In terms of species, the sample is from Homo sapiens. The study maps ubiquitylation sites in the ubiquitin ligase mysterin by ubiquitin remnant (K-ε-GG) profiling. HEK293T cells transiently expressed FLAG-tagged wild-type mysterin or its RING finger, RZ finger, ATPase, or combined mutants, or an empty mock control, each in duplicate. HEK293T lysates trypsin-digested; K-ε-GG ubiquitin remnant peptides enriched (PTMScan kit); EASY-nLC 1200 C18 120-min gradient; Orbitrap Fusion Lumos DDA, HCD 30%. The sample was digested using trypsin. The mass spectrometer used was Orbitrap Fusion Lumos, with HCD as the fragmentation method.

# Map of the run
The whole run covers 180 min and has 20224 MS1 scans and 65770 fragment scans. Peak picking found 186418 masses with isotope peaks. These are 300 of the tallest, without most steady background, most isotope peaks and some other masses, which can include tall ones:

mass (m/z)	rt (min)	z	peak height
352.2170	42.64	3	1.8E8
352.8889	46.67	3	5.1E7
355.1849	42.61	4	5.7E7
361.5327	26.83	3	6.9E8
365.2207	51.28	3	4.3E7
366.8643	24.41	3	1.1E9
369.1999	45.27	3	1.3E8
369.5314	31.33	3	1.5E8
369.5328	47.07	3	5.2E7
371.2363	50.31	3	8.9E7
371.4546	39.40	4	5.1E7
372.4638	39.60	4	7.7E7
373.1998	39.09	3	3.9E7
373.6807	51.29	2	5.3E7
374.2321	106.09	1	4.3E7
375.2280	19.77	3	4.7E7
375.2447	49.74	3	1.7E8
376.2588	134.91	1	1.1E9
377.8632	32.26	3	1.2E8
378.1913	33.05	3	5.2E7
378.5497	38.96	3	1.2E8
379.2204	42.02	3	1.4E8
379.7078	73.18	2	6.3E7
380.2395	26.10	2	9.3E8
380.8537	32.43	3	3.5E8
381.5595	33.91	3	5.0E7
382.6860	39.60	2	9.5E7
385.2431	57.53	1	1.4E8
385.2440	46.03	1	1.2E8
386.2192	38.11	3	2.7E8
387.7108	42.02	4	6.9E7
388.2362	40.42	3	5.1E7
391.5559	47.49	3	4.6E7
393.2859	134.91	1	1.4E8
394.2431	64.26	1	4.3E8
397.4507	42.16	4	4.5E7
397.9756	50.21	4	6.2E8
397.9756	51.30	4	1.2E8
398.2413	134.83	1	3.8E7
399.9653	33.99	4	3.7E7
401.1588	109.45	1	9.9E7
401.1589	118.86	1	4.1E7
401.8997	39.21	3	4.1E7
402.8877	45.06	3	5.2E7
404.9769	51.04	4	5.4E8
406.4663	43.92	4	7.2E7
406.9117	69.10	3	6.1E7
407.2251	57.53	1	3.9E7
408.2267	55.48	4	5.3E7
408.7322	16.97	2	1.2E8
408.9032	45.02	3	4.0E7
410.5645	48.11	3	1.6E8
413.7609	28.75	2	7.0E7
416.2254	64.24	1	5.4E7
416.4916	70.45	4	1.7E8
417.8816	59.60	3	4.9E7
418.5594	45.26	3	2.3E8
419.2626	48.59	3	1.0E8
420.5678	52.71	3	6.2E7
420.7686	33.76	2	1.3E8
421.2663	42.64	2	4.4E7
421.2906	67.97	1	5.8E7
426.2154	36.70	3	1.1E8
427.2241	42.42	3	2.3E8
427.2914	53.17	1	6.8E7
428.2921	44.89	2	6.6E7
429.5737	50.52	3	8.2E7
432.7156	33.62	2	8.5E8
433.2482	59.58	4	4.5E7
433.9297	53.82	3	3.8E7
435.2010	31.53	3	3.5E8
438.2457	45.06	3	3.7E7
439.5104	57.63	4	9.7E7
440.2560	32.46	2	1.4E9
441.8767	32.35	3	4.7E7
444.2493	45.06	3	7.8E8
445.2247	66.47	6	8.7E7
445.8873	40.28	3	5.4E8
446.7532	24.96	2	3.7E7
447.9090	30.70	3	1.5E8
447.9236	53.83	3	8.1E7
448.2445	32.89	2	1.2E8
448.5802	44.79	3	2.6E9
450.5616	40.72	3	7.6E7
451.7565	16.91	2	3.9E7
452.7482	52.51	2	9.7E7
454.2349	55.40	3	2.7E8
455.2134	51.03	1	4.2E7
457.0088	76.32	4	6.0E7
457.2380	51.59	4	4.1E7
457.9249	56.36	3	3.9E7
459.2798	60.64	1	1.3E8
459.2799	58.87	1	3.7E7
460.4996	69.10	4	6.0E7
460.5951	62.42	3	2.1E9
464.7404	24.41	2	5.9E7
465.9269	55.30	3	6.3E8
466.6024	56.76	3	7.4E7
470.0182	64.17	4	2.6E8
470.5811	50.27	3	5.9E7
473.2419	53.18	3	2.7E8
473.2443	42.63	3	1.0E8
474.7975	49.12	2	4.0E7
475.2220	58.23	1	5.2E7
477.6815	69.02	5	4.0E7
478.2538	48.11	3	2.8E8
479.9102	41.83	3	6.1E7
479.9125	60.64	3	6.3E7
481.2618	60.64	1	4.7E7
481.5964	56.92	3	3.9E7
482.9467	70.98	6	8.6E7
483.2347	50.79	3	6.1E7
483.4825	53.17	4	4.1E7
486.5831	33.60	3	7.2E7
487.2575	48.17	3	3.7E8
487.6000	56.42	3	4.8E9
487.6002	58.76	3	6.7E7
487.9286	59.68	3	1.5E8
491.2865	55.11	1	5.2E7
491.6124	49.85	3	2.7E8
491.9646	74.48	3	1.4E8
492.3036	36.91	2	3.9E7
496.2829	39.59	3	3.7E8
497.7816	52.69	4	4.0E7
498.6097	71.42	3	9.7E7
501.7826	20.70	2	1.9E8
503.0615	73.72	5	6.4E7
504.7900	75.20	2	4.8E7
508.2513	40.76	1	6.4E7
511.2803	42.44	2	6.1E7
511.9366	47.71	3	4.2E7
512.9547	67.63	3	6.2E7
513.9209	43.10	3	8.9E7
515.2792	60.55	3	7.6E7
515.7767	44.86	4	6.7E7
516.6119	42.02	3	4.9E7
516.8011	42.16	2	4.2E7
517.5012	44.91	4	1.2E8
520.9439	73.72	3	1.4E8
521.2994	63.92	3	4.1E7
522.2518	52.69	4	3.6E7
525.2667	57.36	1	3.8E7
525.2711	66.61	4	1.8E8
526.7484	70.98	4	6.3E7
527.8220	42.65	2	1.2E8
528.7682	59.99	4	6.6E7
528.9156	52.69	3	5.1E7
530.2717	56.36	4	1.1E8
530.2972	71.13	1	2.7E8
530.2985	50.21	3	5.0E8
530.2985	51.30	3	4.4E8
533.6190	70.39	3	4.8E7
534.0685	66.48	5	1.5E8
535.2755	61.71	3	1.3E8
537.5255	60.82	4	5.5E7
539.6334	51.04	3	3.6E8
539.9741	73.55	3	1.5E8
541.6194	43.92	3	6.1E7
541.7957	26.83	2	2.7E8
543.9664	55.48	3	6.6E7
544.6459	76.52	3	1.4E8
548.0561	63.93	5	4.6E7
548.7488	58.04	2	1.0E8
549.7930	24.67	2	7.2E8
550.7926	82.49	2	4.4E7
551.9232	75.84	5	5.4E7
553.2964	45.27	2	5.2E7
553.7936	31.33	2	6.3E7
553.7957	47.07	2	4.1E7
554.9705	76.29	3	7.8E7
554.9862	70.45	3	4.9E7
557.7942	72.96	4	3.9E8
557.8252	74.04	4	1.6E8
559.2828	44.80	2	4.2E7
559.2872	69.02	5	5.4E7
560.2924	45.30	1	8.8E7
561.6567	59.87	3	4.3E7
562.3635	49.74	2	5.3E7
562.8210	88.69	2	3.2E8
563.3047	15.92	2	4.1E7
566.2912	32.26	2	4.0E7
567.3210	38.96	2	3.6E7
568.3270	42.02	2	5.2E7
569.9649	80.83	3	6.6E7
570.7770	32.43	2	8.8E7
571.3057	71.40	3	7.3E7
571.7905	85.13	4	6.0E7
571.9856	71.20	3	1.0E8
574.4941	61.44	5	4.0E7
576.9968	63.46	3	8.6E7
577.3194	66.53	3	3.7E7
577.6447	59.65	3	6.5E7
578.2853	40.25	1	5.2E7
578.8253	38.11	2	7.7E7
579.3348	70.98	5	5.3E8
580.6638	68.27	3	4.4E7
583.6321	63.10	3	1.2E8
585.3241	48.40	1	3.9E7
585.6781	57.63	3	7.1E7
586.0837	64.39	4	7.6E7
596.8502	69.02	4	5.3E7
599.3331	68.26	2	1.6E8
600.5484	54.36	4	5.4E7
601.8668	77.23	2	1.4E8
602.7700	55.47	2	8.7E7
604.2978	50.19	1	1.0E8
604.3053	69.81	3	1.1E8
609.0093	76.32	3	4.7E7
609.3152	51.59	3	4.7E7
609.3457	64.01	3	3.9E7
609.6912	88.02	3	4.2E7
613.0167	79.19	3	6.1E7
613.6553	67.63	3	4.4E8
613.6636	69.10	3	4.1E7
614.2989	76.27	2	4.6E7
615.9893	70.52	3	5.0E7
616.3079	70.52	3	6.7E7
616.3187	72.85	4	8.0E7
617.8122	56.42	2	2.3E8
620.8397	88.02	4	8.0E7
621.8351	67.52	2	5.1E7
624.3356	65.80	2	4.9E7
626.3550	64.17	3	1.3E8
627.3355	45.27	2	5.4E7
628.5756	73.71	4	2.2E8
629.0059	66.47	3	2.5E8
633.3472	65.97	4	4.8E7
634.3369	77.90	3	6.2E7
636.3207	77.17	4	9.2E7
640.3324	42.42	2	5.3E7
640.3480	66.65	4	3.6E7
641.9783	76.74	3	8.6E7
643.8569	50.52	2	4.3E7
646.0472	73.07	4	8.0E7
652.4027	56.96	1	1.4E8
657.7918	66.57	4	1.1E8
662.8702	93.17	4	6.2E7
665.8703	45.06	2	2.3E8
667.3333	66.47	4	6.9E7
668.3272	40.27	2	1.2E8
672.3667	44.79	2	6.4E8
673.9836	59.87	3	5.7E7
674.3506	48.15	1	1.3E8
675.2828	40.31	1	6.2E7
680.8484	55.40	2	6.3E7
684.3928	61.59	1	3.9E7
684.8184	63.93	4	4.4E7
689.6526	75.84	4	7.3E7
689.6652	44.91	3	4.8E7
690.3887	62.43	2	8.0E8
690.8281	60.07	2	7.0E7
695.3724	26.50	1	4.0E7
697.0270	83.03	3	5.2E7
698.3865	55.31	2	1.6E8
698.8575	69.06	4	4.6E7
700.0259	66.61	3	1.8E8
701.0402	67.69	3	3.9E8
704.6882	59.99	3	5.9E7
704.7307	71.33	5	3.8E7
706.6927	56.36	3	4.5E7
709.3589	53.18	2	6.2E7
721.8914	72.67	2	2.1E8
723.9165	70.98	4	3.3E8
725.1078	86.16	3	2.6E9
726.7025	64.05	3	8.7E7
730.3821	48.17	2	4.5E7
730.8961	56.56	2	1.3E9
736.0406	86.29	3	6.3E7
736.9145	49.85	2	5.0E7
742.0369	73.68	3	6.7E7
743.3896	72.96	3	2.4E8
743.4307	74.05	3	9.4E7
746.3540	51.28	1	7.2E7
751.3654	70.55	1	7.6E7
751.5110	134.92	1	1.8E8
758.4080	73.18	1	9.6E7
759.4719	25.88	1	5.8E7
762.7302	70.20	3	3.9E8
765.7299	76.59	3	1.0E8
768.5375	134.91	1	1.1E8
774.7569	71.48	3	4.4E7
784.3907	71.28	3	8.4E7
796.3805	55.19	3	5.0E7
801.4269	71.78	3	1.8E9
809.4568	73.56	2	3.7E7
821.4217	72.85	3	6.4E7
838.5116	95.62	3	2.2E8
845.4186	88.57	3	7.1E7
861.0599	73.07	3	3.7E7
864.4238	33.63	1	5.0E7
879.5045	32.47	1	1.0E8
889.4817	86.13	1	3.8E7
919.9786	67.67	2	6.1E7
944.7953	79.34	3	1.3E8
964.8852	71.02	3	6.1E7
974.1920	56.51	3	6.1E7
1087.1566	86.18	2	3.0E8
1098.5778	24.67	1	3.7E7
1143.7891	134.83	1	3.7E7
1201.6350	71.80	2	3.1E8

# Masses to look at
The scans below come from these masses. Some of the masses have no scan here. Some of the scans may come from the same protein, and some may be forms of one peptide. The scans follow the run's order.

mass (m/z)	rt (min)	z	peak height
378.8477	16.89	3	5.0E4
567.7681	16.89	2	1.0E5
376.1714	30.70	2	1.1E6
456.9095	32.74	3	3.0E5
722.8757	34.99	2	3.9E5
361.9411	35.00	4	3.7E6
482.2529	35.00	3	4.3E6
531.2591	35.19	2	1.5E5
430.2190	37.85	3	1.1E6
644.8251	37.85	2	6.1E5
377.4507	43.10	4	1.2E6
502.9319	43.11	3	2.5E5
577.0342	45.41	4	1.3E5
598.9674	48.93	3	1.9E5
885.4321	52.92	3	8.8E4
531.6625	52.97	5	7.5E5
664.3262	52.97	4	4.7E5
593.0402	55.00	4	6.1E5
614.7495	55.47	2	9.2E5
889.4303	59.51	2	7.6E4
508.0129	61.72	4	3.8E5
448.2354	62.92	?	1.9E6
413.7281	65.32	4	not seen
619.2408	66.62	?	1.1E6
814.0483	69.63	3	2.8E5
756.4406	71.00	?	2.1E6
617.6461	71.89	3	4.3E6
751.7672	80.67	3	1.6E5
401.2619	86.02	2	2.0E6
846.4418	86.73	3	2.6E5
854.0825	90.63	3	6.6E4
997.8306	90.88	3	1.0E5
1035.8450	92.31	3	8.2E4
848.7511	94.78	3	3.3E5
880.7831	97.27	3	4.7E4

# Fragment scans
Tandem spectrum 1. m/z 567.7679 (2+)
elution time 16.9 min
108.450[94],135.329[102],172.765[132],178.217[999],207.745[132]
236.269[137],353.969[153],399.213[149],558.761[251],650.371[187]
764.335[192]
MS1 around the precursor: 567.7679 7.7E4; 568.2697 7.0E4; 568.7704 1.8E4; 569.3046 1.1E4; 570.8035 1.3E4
Candidate: QK[+114.0429]SYDHSR
Probability: 90%
Other contenders: none in contention
Source protein: Next to BRCA1 gene 1 protein (NBR1, Q14596)
Identified fragments:
558.76,prec-H2O(2+)
764.34,y6
399.21,y3

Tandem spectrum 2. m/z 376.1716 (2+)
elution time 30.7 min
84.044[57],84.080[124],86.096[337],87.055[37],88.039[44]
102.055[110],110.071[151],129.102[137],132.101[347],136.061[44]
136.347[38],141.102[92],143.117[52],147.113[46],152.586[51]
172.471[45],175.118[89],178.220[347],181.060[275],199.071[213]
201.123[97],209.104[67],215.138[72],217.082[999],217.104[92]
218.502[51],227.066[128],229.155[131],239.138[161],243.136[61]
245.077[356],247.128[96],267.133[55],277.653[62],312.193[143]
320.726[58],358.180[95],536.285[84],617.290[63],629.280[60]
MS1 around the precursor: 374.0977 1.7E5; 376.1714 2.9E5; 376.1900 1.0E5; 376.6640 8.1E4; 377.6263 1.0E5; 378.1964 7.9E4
Candidate: unassigned

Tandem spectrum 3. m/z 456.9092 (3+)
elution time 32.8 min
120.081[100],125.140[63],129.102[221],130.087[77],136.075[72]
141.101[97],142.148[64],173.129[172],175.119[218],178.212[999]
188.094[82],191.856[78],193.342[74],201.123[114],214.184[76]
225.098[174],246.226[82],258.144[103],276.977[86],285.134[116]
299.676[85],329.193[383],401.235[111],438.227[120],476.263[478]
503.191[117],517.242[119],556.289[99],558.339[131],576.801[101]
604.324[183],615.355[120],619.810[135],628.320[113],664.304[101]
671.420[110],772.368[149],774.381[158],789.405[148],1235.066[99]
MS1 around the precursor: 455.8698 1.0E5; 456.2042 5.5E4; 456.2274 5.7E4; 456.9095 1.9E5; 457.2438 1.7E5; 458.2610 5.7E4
Candidate: LSHK[+114.0429]GQQFGPR
Probability: 99%
Other contenders: none in contention
Source protein: Next to BRCA1 gene 1 protein (NBR1, Q14596)
Identified fragments:
476.26,y4
329.19,y3
175.12,y1
604.32,y5
173.13,a2
772.37,y7-NH3
789.41,y7
619.81,y10-NH3(2+)
438.23,b7-H2O(2+)
201.12,b2
628.32,y10(2+)
120.08,immonium F
556.29,int. K[+114.0429]GQQ

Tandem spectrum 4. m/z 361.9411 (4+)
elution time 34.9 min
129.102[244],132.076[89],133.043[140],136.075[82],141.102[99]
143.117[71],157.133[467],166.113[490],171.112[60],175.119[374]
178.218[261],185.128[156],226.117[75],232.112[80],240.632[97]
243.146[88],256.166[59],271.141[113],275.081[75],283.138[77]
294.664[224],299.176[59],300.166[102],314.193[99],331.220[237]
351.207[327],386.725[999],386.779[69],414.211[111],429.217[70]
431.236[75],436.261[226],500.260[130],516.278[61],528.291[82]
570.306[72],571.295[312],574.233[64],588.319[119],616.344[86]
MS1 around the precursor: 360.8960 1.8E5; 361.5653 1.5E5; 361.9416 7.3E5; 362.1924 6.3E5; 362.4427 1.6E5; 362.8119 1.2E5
Candidate: GK[+114.0429]NC[+57.0215]VAIAADRR
Probability: 99%
Other contenders: none in contention
Source protein: Proteasome subunit beta type-3 (PSMB3, P49720)
Identified fragments:
386.73,y7(2+)
166.11,y2(2+)
157.13,int. AI-CO
175.12,y1
351.21,y6(2+)
571.30,y5-NH3
331.22,y2
436.26,y8(2+)
294.66,y5(2+)
185.13,int. AI
133.04,immonium C(cam)
500.26,b9(2+)
588.32,y5
414.21,b3
300.17,b2
314.19,y2-NH3
283.14,b2-NH3
275.08,int. NC[+57.0215]
570.31,y5-H2O
143.12,int. VA-CO
429.22,b7(2+)
574.23,b4
516.28,y9(2+)
171.11,int. VA
256.17,int. AIA

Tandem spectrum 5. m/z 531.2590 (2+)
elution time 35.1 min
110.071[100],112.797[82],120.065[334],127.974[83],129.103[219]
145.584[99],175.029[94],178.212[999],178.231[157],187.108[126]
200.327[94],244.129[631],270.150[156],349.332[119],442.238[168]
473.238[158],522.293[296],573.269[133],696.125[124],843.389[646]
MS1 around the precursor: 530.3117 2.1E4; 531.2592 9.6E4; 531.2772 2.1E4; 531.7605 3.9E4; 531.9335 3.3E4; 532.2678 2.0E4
Candidate: unidentified

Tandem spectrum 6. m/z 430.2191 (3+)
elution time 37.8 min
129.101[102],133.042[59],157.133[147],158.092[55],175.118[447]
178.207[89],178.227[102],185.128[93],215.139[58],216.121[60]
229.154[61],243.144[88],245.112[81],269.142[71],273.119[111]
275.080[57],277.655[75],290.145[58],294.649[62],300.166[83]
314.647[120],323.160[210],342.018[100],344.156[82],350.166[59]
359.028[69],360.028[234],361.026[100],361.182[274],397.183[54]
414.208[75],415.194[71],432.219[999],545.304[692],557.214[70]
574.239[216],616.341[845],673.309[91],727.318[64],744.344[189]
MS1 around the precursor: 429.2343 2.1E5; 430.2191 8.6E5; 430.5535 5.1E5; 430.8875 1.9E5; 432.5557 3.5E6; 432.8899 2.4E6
Compared with scan 4, this peptide measures about 156.10 Da lighter. Shared peaks include scan 4's b2, b3, b4 and y1. Moved by the same mass: scan 4's y5 to 432.22 (y4 here).
Candidate: GK[+114.0429]NC[+57.0215]VAIAADR
Probability: 99%
Other contenders: none in contention
Source protein: Proteasome subunit beta type-3 (PSMB3, P49720)
Identified fragments:
432.22,y4
616.34,y6
545.30,y5
175.12,y1
361.18,y3
574.24,b4
744.34,b6
157.13,int. AI-CO
273.12,y2-NH3
185.13,int. AI
673.31,b5
300.17,b2
344.16,y3-NH3
414.21,b3
415.19,y4-NH3
557.21,b4-NH3
727.32,b6-NH3
133.04,immonium C(cam)
290.15,y2
275.08,int. NC[+57.0215]
158.09,y1-NH3
397.18,b3-NH3

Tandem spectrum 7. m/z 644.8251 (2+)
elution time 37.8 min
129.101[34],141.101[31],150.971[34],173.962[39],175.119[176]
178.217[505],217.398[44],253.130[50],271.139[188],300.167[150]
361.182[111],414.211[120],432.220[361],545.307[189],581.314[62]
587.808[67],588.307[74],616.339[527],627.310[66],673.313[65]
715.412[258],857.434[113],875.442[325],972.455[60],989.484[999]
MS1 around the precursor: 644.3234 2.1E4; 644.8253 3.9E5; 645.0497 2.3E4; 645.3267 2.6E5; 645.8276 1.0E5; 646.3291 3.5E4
Same neutral mass as scan 6, in a different charge state and at about the same time. Recurring here: that scan's b2, b3, b5, y1, y3, y4, y5 and y6.
Candidate: GK[+114.0429]NC[+57.0215]VAIAADR
Probability: 99%
Other contenders: none in contention
Source protein: Proteasome subunit beta type-3 (PSMB3, P49720)
Identified fragments:
989.48,y9
616.34,y6
432.22,y4
875.44,y8
715.41,y7
545.31,y5
175.12,y1
300.17,b2
414.21,b3
857.43,b7
361.18,y3
673.31,b5
972.46,y9-NH3

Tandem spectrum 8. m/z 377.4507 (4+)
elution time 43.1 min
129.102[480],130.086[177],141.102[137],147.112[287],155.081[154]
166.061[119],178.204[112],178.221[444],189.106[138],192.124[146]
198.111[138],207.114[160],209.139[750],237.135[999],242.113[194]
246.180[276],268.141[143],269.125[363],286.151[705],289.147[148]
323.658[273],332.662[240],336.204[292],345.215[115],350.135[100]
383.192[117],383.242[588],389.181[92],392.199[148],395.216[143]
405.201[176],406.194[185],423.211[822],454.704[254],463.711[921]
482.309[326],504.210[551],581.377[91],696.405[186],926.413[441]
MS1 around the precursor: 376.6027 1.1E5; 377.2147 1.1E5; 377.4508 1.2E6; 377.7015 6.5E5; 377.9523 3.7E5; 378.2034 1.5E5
Candidate: ERHPGSFDVVHVK
Probability: 99%
Other contenders: none in contention
Source protein: Small ribosomal subunit protein eS4, X isoform (RPS4X, P62701) (or a close relative)
Identified fragments:
237.14,int. VH
463.71,b8(2+)
423.21,b3
209.14,int. VH-CO
286.15,b2
383.24,y3
504.21,int. PGSFD
129.10,y1-H2O
926.41,b8
269.13,b2-NH3
482.31,y4
336.20,int. VVH
147.11,y1
246.18,y2
323.66,b6-H2O(2+)
454.70,b8-H2O(2+)
332.66,b6(2+)
242.11,int. PGS
696.41,y6
406.19,b7(2+)
130.09,y1-NH3
405.20,b3-H2O
155.08,int. PG
289.15,b5(2+)
192.12,y3(2+)
395.22,a3
268.14,b2-H2O
350.14,int. SFD
389.18,int. PGSF
581.38,y5

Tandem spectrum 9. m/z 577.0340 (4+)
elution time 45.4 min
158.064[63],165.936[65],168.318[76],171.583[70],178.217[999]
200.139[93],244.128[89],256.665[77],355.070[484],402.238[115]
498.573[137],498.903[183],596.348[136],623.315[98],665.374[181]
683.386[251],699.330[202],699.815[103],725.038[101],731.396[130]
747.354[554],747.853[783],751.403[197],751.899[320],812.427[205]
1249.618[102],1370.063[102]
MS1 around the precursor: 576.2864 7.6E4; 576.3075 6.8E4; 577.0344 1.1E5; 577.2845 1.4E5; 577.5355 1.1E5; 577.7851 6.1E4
Candidate: RPVVGSSEPFC[+57.0215]HSK[+114.0429]YSTPR
Probability: 60%
Other contenders: none in contention
Source protein: Next to BRCA1 gene 1 protein (NBR1, Q14596), if the peptide is right
Identified fragments:
747.85,y11(2+) isotope
747.35,y11(2+)
683.39,b7
812.43,b8
498.90,y11(3+) isotope
665.37,b7-H2O
498.57,y11(3+)
596.35,b6
623.32,y5
244.13,int. VGS

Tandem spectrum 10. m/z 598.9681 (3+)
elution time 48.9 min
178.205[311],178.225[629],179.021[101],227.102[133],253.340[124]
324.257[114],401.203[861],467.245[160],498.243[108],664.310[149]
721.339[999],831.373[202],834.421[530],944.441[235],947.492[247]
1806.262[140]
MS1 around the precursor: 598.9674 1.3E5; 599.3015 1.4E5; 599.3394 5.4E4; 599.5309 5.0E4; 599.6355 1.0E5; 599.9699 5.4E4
Candidate: QANK[+114.0429]EYLLGSTAEEK
Probability: 90%
Other contenders: none in contention
Source protein: Eukaryotic translation elongation factor 1 epsilon-1 (EEF1E1, O43324)
Identified fragments:
721.34,y7
834.42,y8
947.49,y9
944.44,b7-NH3
831.37,b6-NH3
664.31,y6

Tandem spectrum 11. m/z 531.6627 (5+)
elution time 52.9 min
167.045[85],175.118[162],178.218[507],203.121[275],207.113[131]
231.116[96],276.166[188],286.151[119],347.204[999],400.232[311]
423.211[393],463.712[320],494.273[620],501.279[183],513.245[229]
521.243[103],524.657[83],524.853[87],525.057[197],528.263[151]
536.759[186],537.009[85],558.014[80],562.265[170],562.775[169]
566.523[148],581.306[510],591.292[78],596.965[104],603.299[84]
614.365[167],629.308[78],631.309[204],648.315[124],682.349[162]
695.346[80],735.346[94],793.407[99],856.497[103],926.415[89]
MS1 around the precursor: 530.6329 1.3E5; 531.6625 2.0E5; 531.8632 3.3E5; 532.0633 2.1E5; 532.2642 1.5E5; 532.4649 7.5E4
Compared with scan 8, the neutral mass is about 1147.50 Da heavier. Shared peaks include that scan's b2, b3, b8 and b8(2+).
Candidate: ERHPGSFDVVHVK[+114.0429]DANGNSFATR
Probability: 99%
Other contenders: none in contention
Source protein: Small ribosomal subunit protein eS4, X isoform (RPS4X, P62701) (or a close relative)
Identified fragments:
347.20,y3
494.27,y4
581.31,y5
423.21,b3
463.71,b8(2+)
513.25,b9(2+)
631.31,b11(2+)
276.17,y2
562.78,b10(2+)
175.12,y1
528.26,prec-NH3(5+)
286.15,b2
596.97,b15(3+)
793.41,b13-NH3(2+)
735.35,y7-NH3
926.42,b8
695.35,y6

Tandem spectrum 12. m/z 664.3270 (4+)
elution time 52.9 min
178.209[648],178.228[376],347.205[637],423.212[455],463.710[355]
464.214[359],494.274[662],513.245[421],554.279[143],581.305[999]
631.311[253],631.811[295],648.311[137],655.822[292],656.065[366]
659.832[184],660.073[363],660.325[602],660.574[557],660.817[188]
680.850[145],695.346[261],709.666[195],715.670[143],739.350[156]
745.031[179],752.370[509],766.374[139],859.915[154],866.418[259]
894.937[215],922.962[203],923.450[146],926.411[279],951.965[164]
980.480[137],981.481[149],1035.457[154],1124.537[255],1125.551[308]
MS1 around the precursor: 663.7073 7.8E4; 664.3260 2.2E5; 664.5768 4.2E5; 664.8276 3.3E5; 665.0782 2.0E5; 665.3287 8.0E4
The same neutral mass as scan 11, at another charge and at about the same time. The peaks in common include scan 11's b8, b8(2+), b9(2+), b11(2+), y3, y4, y5 and y6.
Candidate: ERHPGSFDVVHVK[+114.0429]DANGNSFATR
Probability: 99%
Other contenders: none in contention
Source protein: Small ribosomal subunit protein eS4, X isoform (RPS4X, P62701) (or a close relative)
Identified fragments:
581.31,y5
494.27,y4
347.21,y3
660.33,prec-NH3(4+) isotope
660.57,prec-NH3(4+) 2nd isotope
752.37,y7
423.21,b3
513.25,b9(2+)
660.07,prec-NH3(4+)
464.21,b8(2+) isotope
463.71,b8(2+)
631.81,b11(2+) isotope
926.41,b8
695.35,y6
866.42,y8
1124.54,b10
631.31,b11(2+)
894.94,b15(2+)
659.83,prec-H2O(4+)
951.97,b16(2+)
1035.46,y10-NH3
680.85,b12(2+)
980.48,b17(2+)

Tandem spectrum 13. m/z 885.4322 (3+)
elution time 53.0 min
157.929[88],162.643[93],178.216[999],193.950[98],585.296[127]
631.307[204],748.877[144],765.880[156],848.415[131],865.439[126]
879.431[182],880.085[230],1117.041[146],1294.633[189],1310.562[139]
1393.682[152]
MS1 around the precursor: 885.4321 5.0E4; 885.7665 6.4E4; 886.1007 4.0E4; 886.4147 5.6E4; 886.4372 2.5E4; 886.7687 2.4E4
Relative to scan 8, this peptide measures about 1147.50 Da heavier. Shifted by that mass, divided by the ion's charge: that scan's y1 to 1294.63 (y11 here), y2 to 1393.68 (y12 here), y3(2+) to 765.88 (y13(2+) here).
Candidate: ERHPGSFDVVHVK[+114.0429]DANGNSFATR
Probability: 60%
Other contenders: none in contention
Source protein: Small ribosomal subunit protein eS4, X isoform (RPS4X, P62701) (or a close relative), if the peptide is right
Identified fragments:
631.31,b11(2+)
1294.63,y11
879.43,prec-H2O(3+)
765.88,y13(2+)
1393.68,y12
848.42,y8-H2O

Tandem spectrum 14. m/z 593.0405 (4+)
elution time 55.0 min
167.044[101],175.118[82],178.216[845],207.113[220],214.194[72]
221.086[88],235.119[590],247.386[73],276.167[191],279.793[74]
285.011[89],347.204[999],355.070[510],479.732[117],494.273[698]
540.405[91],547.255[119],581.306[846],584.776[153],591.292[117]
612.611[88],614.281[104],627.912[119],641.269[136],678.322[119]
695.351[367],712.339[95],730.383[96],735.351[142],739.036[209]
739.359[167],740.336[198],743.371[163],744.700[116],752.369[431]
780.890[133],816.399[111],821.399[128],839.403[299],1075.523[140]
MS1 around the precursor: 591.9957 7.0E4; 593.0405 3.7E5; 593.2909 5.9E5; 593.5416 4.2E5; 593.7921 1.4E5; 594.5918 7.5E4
Compared with scan 11, this peptide measures about 285.14 Da lighter. Recurring here: scan 11's y1, y2, y3, y4, y5 and y6. Shifted by that mass: scan 11's b8 to 641.27 (b6 here).
Candidate: HPGSFDVVHVK[+114.0429]DANGNSFATR
Probability: 99%
Other contenders: none in contention
Source protein: Small ribosomal subunit protein eS4, X isoform (RPS4X, P62701) (or a close relative)
Identified fragments:
347.20,y3
581.31,y5
494.27,y4
235.12,b2
752.37,y7
695.35,y6
839.40,b8
740.34,b7
276.17,y2
743.37,b13-H2O(2+)
735.35,y7-NH3
1075.52,b10
641.27,b6
821.40,b8-H2O
678.32,y6-NH3
479.73,b9-H2O(2+)
744.70,y20(3+)
712.34,y19(3+)
175.12,y1

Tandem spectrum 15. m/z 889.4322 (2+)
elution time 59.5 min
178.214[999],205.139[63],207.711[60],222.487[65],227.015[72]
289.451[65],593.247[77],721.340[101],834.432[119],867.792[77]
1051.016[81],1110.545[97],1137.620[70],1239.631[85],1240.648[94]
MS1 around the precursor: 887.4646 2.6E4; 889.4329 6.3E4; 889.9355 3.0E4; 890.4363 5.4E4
Candidate: [-17.0265]-QANK[+114.0429]EYLLGSTAEEK
Probability: 60%
Other contenders: none in contention
Source protein: Eukaryotic translation elongation factor 1 epsilon-1 (EEF1E1, O43324), if the peptide is right
Identified fragments:
834.43,y8
721.34,y7
1239.63,y11

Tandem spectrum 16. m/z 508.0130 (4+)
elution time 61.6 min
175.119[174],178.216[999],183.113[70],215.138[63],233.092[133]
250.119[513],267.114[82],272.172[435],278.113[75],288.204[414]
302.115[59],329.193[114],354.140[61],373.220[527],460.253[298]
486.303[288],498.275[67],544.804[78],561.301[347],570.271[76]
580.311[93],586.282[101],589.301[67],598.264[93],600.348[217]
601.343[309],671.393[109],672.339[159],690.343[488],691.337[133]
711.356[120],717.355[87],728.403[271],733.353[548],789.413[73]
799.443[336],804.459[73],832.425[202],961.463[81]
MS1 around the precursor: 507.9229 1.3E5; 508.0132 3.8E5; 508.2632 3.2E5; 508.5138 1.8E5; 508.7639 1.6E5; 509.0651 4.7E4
Candidate: NYMSEHLLK[+114.0429]AGANITPR
Probability: 99%
Other contenders: none in contention
Source protein: Serine/threonine-protein kinase PLK1 (PLK1, P53350)
Identified fragments:
373.22,y3
250.12,a2
272.17,y2
799.44,y8
486.30,y4
728.40,y7
600.35,y5
175.12,y1
671.39,y6
278.11,b2
354.14,int. SEH

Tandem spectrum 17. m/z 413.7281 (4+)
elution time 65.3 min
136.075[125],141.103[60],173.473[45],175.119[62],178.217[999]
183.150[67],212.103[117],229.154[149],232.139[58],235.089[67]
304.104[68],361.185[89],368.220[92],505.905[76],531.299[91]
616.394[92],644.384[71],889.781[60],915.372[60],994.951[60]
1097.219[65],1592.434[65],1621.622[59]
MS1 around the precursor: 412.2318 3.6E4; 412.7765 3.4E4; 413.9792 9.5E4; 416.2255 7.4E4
Candidate: FRLNLYELK[+114.0429]EGR
Probability: 90%
Other contenders: none in contention
Source protein: Proteasome subunit beta type-3 (PSMB3, P49720)
Identified fragments:
136.08,immonium Y
616.39,a5
531.30,b4
361.19,y3
644.38,b5
175.12,y1
232.14,y2

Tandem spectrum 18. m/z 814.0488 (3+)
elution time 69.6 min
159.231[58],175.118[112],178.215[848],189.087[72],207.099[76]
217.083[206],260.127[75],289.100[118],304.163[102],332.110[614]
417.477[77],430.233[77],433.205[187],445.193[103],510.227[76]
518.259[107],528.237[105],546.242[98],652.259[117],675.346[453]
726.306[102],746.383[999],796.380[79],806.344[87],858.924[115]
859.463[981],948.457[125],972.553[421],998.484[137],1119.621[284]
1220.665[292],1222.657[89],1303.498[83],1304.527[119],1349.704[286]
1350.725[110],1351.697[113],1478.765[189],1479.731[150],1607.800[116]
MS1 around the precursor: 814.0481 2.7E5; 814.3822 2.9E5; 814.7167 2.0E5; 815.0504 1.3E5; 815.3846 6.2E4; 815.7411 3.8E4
Candidate: TDDLTC[+57.0215]QQEETFLLAK[+114.0429]EER
Probability: 99%
Other contenders: none in contention
Source protein: Next to BRCA1 gene 1 protein (NBR1, Q14596)
Identified fragments:
746.38,y5
859.46,y6
332.11,b3
675.35,y4
972.55,y7
1220.67,y9
1349.70,y10
1119.62,y8
217.08,b2
1478.77,y11
433.21,y3
998.48,y15(2+)
858.92,y13-H2O(2+)
175.12,y1
528.24,b5-H2O
445.19,b4
304.16,y2
546.24,b5
1303.50,b11-H2O
430.23,y6(2+)
189.09,a2

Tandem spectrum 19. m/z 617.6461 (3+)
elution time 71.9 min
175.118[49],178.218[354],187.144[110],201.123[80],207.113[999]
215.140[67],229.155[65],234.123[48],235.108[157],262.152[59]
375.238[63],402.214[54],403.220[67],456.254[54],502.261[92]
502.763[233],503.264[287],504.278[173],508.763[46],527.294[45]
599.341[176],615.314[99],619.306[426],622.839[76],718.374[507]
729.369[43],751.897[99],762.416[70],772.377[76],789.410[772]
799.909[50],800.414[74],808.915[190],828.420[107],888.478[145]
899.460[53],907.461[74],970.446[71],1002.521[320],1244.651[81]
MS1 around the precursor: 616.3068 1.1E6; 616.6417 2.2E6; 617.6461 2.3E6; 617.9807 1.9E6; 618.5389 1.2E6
Candidate: SFN[+0.9840]GSLK[+114.0429]NVAVDELSR
Probability: 90%
Other contenders: none in contention
Source protein: Ribosyldihydronicotinamide dehydrogenase [quinone] (NQO2, P16083)
Identified fragments:
207.11,a2
789.41,y7
718.37,y6
619.31,y5
1002.52,y9
808.92,y14(2+)
504.28,y4
235.11,b2
888.48,y8
1244.65,y10
201.12,int. SL
772.38,y7-NH3
622.84,y10(2+)
800.41,y14-H2O(2+) isotope
375.24,y3
262.15,y2
456.25,int. K[+114.0429]NV
799.91,y14-H2O(2+)
175.12,y1
527.29,int. K[+114.0429]NVA

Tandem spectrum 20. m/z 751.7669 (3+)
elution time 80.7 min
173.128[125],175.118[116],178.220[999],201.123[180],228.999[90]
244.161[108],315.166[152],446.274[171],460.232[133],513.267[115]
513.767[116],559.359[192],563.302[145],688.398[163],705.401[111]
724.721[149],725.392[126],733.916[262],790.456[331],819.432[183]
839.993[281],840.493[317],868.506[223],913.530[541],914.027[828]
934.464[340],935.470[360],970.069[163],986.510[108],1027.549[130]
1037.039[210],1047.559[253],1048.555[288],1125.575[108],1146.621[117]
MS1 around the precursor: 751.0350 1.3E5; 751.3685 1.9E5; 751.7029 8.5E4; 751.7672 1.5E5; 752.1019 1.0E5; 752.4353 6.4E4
Candidate: LSNIFVIGK[+114.0429]GNKPWISLPR
Probability: 55%
Other contenders: LSNIFVIGKGNK[+114.0429]PWISLPR - 45%
Source protein: Small ribosomal subunit protein eS4, X isoform (RPS4X, P62701)
Identified fragments for the leading candidate:
914.03,y15(2+) isotope
913.53,y15(2+)
790.46,y13(2+)
840.49,y14(2+) isotope
839.99,y14(2+)
733.92,y12(2+)
868.51,y7
201.12,b2
970.07,y16(2+)
315.17,b3
725.39,y12-NH3(2+)
173.13,a2
175.12,y1
705.40,y11(2+)

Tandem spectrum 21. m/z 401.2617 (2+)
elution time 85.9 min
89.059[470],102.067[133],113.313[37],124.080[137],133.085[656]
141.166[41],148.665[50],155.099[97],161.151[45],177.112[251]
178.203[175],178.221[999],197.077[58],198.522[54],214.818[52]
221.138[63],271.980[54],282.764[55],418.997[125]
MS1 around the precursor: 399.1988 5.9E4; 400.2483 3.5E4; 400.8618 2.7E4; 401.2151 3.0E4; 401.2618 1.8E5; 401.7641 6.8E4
Candidate: no reliable match

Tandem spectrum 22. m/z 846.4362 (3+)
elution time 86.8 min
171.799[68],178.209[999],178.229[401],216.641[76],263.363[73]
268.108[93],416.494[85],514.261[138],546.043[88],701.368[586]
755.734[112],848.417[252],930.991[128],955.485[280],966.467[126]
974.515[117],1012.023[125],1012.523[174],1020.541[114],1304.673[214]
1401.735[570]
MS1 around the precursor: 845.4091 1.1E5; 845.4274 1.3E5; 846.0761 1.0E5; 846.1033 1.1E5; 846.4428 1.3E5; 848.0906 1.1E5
Candidate: REVEYIALSRDTTETDLK[+114.0429]QR
Probability: 60%
Other contenders: none in contention
Source protein: von Willebrand factor A domain-containing protein 8 (VWA8, A3KMH1), if the peptide is right
Identified fragments:
1012.52,y16(2+)
514.26,b4
930.99,y15(2+)
974.52,b8

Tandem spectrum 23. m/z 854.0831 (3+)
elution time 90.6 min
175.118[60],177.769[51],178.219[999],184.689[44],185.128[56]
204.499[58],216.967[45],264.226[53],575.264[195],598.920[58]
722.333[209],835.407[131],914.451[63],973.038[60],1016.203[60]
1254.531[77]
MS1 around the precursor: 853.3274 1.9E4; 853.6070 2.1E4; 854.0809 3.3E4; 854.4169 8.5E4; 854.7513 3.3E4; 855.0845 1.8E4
Candidate: FGIQAQM[+15.9949]VTTDFQK[+114.0429]IFPMGDR
Probability: 60%
Other contenders: none in contention
Source protein: Proteasome subunit beta type-3 (PSMB3, P49720), if the peptide is right
Identified fragments:
722.33,y6
575.26,y5
835.41,y7
175.12,y1

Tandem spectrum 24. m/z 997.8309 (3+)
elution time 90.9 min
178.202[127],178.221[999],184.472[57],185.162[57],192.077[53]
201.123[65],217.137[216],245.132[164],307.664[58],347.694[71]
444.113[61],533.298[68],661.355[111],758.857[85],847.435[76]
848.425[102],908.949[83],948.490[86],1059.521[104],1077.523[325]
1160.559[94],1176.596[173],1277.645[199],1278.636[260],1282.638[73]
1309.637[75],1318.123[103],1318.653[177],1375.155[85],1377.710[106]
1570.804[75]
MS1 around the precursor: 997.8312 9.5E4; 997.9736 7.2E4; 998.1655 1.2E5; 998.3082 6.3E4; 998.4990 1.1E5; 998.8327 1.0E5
Candidate: MLLADQGQSWKEEVVTVETWQEGSLK
Probability: 90%
Other contenders: none in contention
Source protein: Glutathione S-transferase P (GSTP1, P09211)
Identified fragments:
1077.52,y9
217.14,a2
1277.65,y11
1176.60,y10
245.13,b2
661.36,y6
1059.52,y9-H2O
1160.56,y20(2+)
948.49,y8
758.86,b13(2+)
847.44,y7
533.30,y5

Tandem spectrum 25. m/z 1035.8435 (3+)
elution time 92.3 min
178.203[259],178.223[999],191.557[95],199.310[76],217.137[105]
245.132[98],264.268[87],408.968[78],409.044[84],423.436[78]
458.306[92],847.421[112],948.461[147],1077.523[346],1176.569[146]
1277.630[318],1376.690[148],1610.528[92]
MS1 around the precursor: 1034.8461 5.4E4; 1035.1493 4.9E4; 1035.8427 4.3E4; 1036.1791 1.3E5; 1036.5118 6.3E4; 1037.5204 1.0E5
Against scan 24, this peptide measures about 114.04 Da heavier. Shared peaks include that scan's b2, y7, y9 and y11.
Candidate: MLLADQGQSWK[+114.0429]EEVVTVETWQEGSLK
Probability: 90%
Other contenders: none in contention
Source protein: Glutathione S-transferase P (GSTP1, P09211)
Identified fragments:
1077.52,y9
1277.63,y11
1376.69,y12
948.46,y8
1176.57,y10
847.42,y7
217.14,a2
245.13,b2

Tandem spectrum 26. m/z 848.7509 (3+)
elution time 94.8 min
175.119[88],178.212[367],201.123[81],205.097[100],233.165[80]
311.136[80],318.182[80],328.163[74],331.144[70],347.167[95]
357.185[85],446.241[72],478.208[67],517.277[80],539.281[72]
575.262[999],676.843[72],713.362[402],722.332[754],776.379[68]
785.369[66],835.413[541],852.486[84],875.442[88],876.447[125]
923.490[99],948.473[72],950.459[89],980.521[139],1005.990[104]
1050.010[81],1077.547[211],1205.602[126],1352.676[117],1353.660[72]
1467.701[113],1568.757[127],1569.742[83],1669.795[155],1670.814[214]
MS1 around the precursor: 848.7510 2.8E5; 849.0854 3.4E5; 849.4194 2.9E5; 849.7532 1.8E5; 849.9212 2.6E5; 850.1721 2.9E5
Candidate: FGIQAQMVTTDFQK[+114.0429]IFPMGDR
Probability: 99%
Other contenders: none in contention
Source protein: Proteasome subunit beta type-3 (PSMB3, P49720)
Identified fragments:
575.26,y5
722.33,y6
835.41,y7
1077.55,b10
1669.80,y13
1568.76,y12
1205.60,y9
1352.68,y10
1467.70,b13
205.10,b2
347.17,y3
950.46,y15(2+)
875.44,b8
175.12,y1
1050.01,y17(2+)
201.12,int. VT
318.18,b3
517.28,b5
328.16,int. QAQ
539.28,y8(2+)
676.84,y10(2+)
446.24,b4
331.14,int. AQM
776.38,b7
478.21,y4

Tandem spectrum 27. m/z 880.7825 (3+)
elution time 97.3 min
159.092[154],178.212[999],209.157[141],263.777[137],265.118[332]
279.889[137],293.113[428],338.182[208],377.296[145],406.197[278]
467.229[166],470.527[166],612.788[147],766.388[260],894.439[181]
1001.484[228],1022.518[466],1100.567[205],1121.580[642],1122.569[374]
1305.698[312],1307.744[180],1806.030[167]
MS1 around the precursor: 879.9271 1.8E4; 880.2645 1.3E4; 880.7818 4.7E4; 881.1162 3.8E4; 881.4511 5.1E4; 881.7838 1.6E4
Candidate: EYLLGSTAEEK[+114.0429]AIVQQWLEYR
Probability: 90%
Other contenders: none in contention
Source protein: Eukaryotic translation elongation factor 1 epsilon-1 (EEF1E1, O43324)
Identified fragments:
1121.58,y8
1022.52,y7
293.11,b2
265.12,a2
1305.70,y10
406.20,b3
766.39,y5
338.18,y2
894.44,y6
467.23,y3
159.09,immonium W

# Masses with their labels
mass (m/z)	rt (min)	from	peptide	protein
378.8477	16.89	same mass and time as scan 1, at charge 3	QK[+114.0429]SYDHSR	NBR1
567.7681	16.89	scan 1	QK[+114.0429]SYDHSR	NBR1
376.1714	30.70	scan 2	unassigned	-
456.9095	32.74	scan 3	LSHK[+114.0429]GQQFGPR	NBR1
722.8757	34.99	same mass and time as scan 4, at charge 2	GK[+114.0429]NC[+57.0215]VAIAADRR	PSMB3
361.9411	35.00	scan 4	GK[+114.0429]NC[+57.0215]VAIAADRR	PSMB3
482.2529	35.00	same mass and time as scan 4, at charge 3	GK[+114.0429]NC[+57.0215]VAIAADRR	PSMB3
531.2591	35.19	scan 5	unassigned	-
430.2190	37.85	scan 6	GK[+114.0429]NC[+57.0215]VAIAADR	PSMB3
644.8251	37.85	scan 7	GK[+114.0429]NC[+57.0215]VAIAADR	PSMB3
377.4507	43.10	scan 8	ERHPGSFDVVHVK	RPS4X (or a close relative)
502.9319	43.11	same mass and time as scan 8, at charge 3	ERHPGSFDVVHVK	RPS4X (or a close relative)
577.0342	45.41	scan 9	RPVVGSSEPFC[+57.0215]HSK[+114.0429]YSTPR (uncertain)	NBR1, if the peptide is right
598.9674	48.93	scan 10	QANK[+114.0429]EYLLGSTAEEK	EEF1E1
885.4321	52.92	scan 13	ERHPGSFDVVHVK[+114.0429]DANGNSFATR (uncertain)	RPS4X (or a close relative), if the peptide is right
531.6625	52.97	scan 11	ERHPGSFDVVHVK[+114.0429]DANGNSFATR	RPS4X (or a close relative)
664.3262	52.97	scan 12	ERHPGSFDVVHVK[+114.0429]DANGNSFATR	RPS4X (or a close relative)
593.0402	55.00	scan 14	HPGSFDVVHVK[+114.0429]DANGNSFATR	RPS4X (or a close relative)
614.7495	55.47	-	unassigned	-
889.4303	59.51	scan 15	[-17.0265]-QANK[+114.0429]EYLLGSTAEEK (uncertain)	EEF1E1, if the peptide is right
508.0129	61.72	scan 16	NYMSEHLLK[+114.0429]AGANITPR	PLK1
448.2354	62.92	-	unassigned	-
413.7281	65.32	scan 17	FRLNLYELK[+114.0429]EGR	PSMB3
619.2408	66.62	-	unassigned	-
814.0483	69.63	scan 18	TDDLTC[+57.0215]QQEETFLLAK[+114.0429]EER	NBR1
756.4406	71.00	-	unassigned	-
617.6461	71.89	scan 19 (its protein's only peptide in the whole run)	SFN[+0.9840]GSLK[+114.0429]NVAVDELSR	NQO2 (rests on one peptide)
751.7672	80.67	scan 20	LSNIFVIGK[+114.0429]GNKPWISLPR (site uncertain)	RPS4X
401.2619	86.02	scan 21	unassigned	-
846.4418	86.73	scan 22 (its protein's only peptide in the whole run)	REVEYIALSRDTTETDLK[+114.0429]QR (uncertain)	VWA8, if the peptide is right (rests on one peptide)
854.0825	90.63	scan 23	FGIQAQM[+15.9949]VTTDFQK[+114.0429]IFPMGDR (uncertain)	PSMB3, if the peptide is right
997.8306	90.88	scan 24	MLLADQGQSWKEEVVTVETWQEGSLK	GSTP1
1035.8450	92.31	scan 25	MLLADQGQSWK[+114.0429]EEVVTVETWQEGSLK	GSTP1
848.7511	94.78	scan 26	FGIQAQMVTTDFQK[+114.0429]IFPMGDR	PSMB3
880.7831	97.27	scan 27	EYLLGSTAEEK[+114.0429]AIVQQWLEYR	EEF1E1

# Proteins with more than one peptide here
- Scans 1, 3 and 18: 3 peptides of Next to BRCA1 gene 1 protein (NBR1, Q14596). These scans cover residues 461-471, 500-518 and 867-874 of its 966 residues. Scan 9 may belong here too.
- Scans 4, 6, 7, 17 and 26: 4 peptides of Proteasome subunit beta type-3 (PSMB3, P49720). These scans cover residues 16-48 and 69-80 of its 205 residues. Scan 23 may belong here too.
- Scans 8, 11, 12, 14 and 20: 4 peptides of Small ribosomal subunit protein eS4, X isoform (RPS4X, P62701). These scans cover residues 199-240 of its 263 residues. 3 of the peptides could also come from a close relative. Scan 13 may belong here too.
- Scans 10 and 27: 2 peptides of Eukaryotic translation elongation factor 1 epsilon-1 (EEF1E1, O43324). These scans cover residues 54-78 of its 174 residues. Scan 15 may belong here too.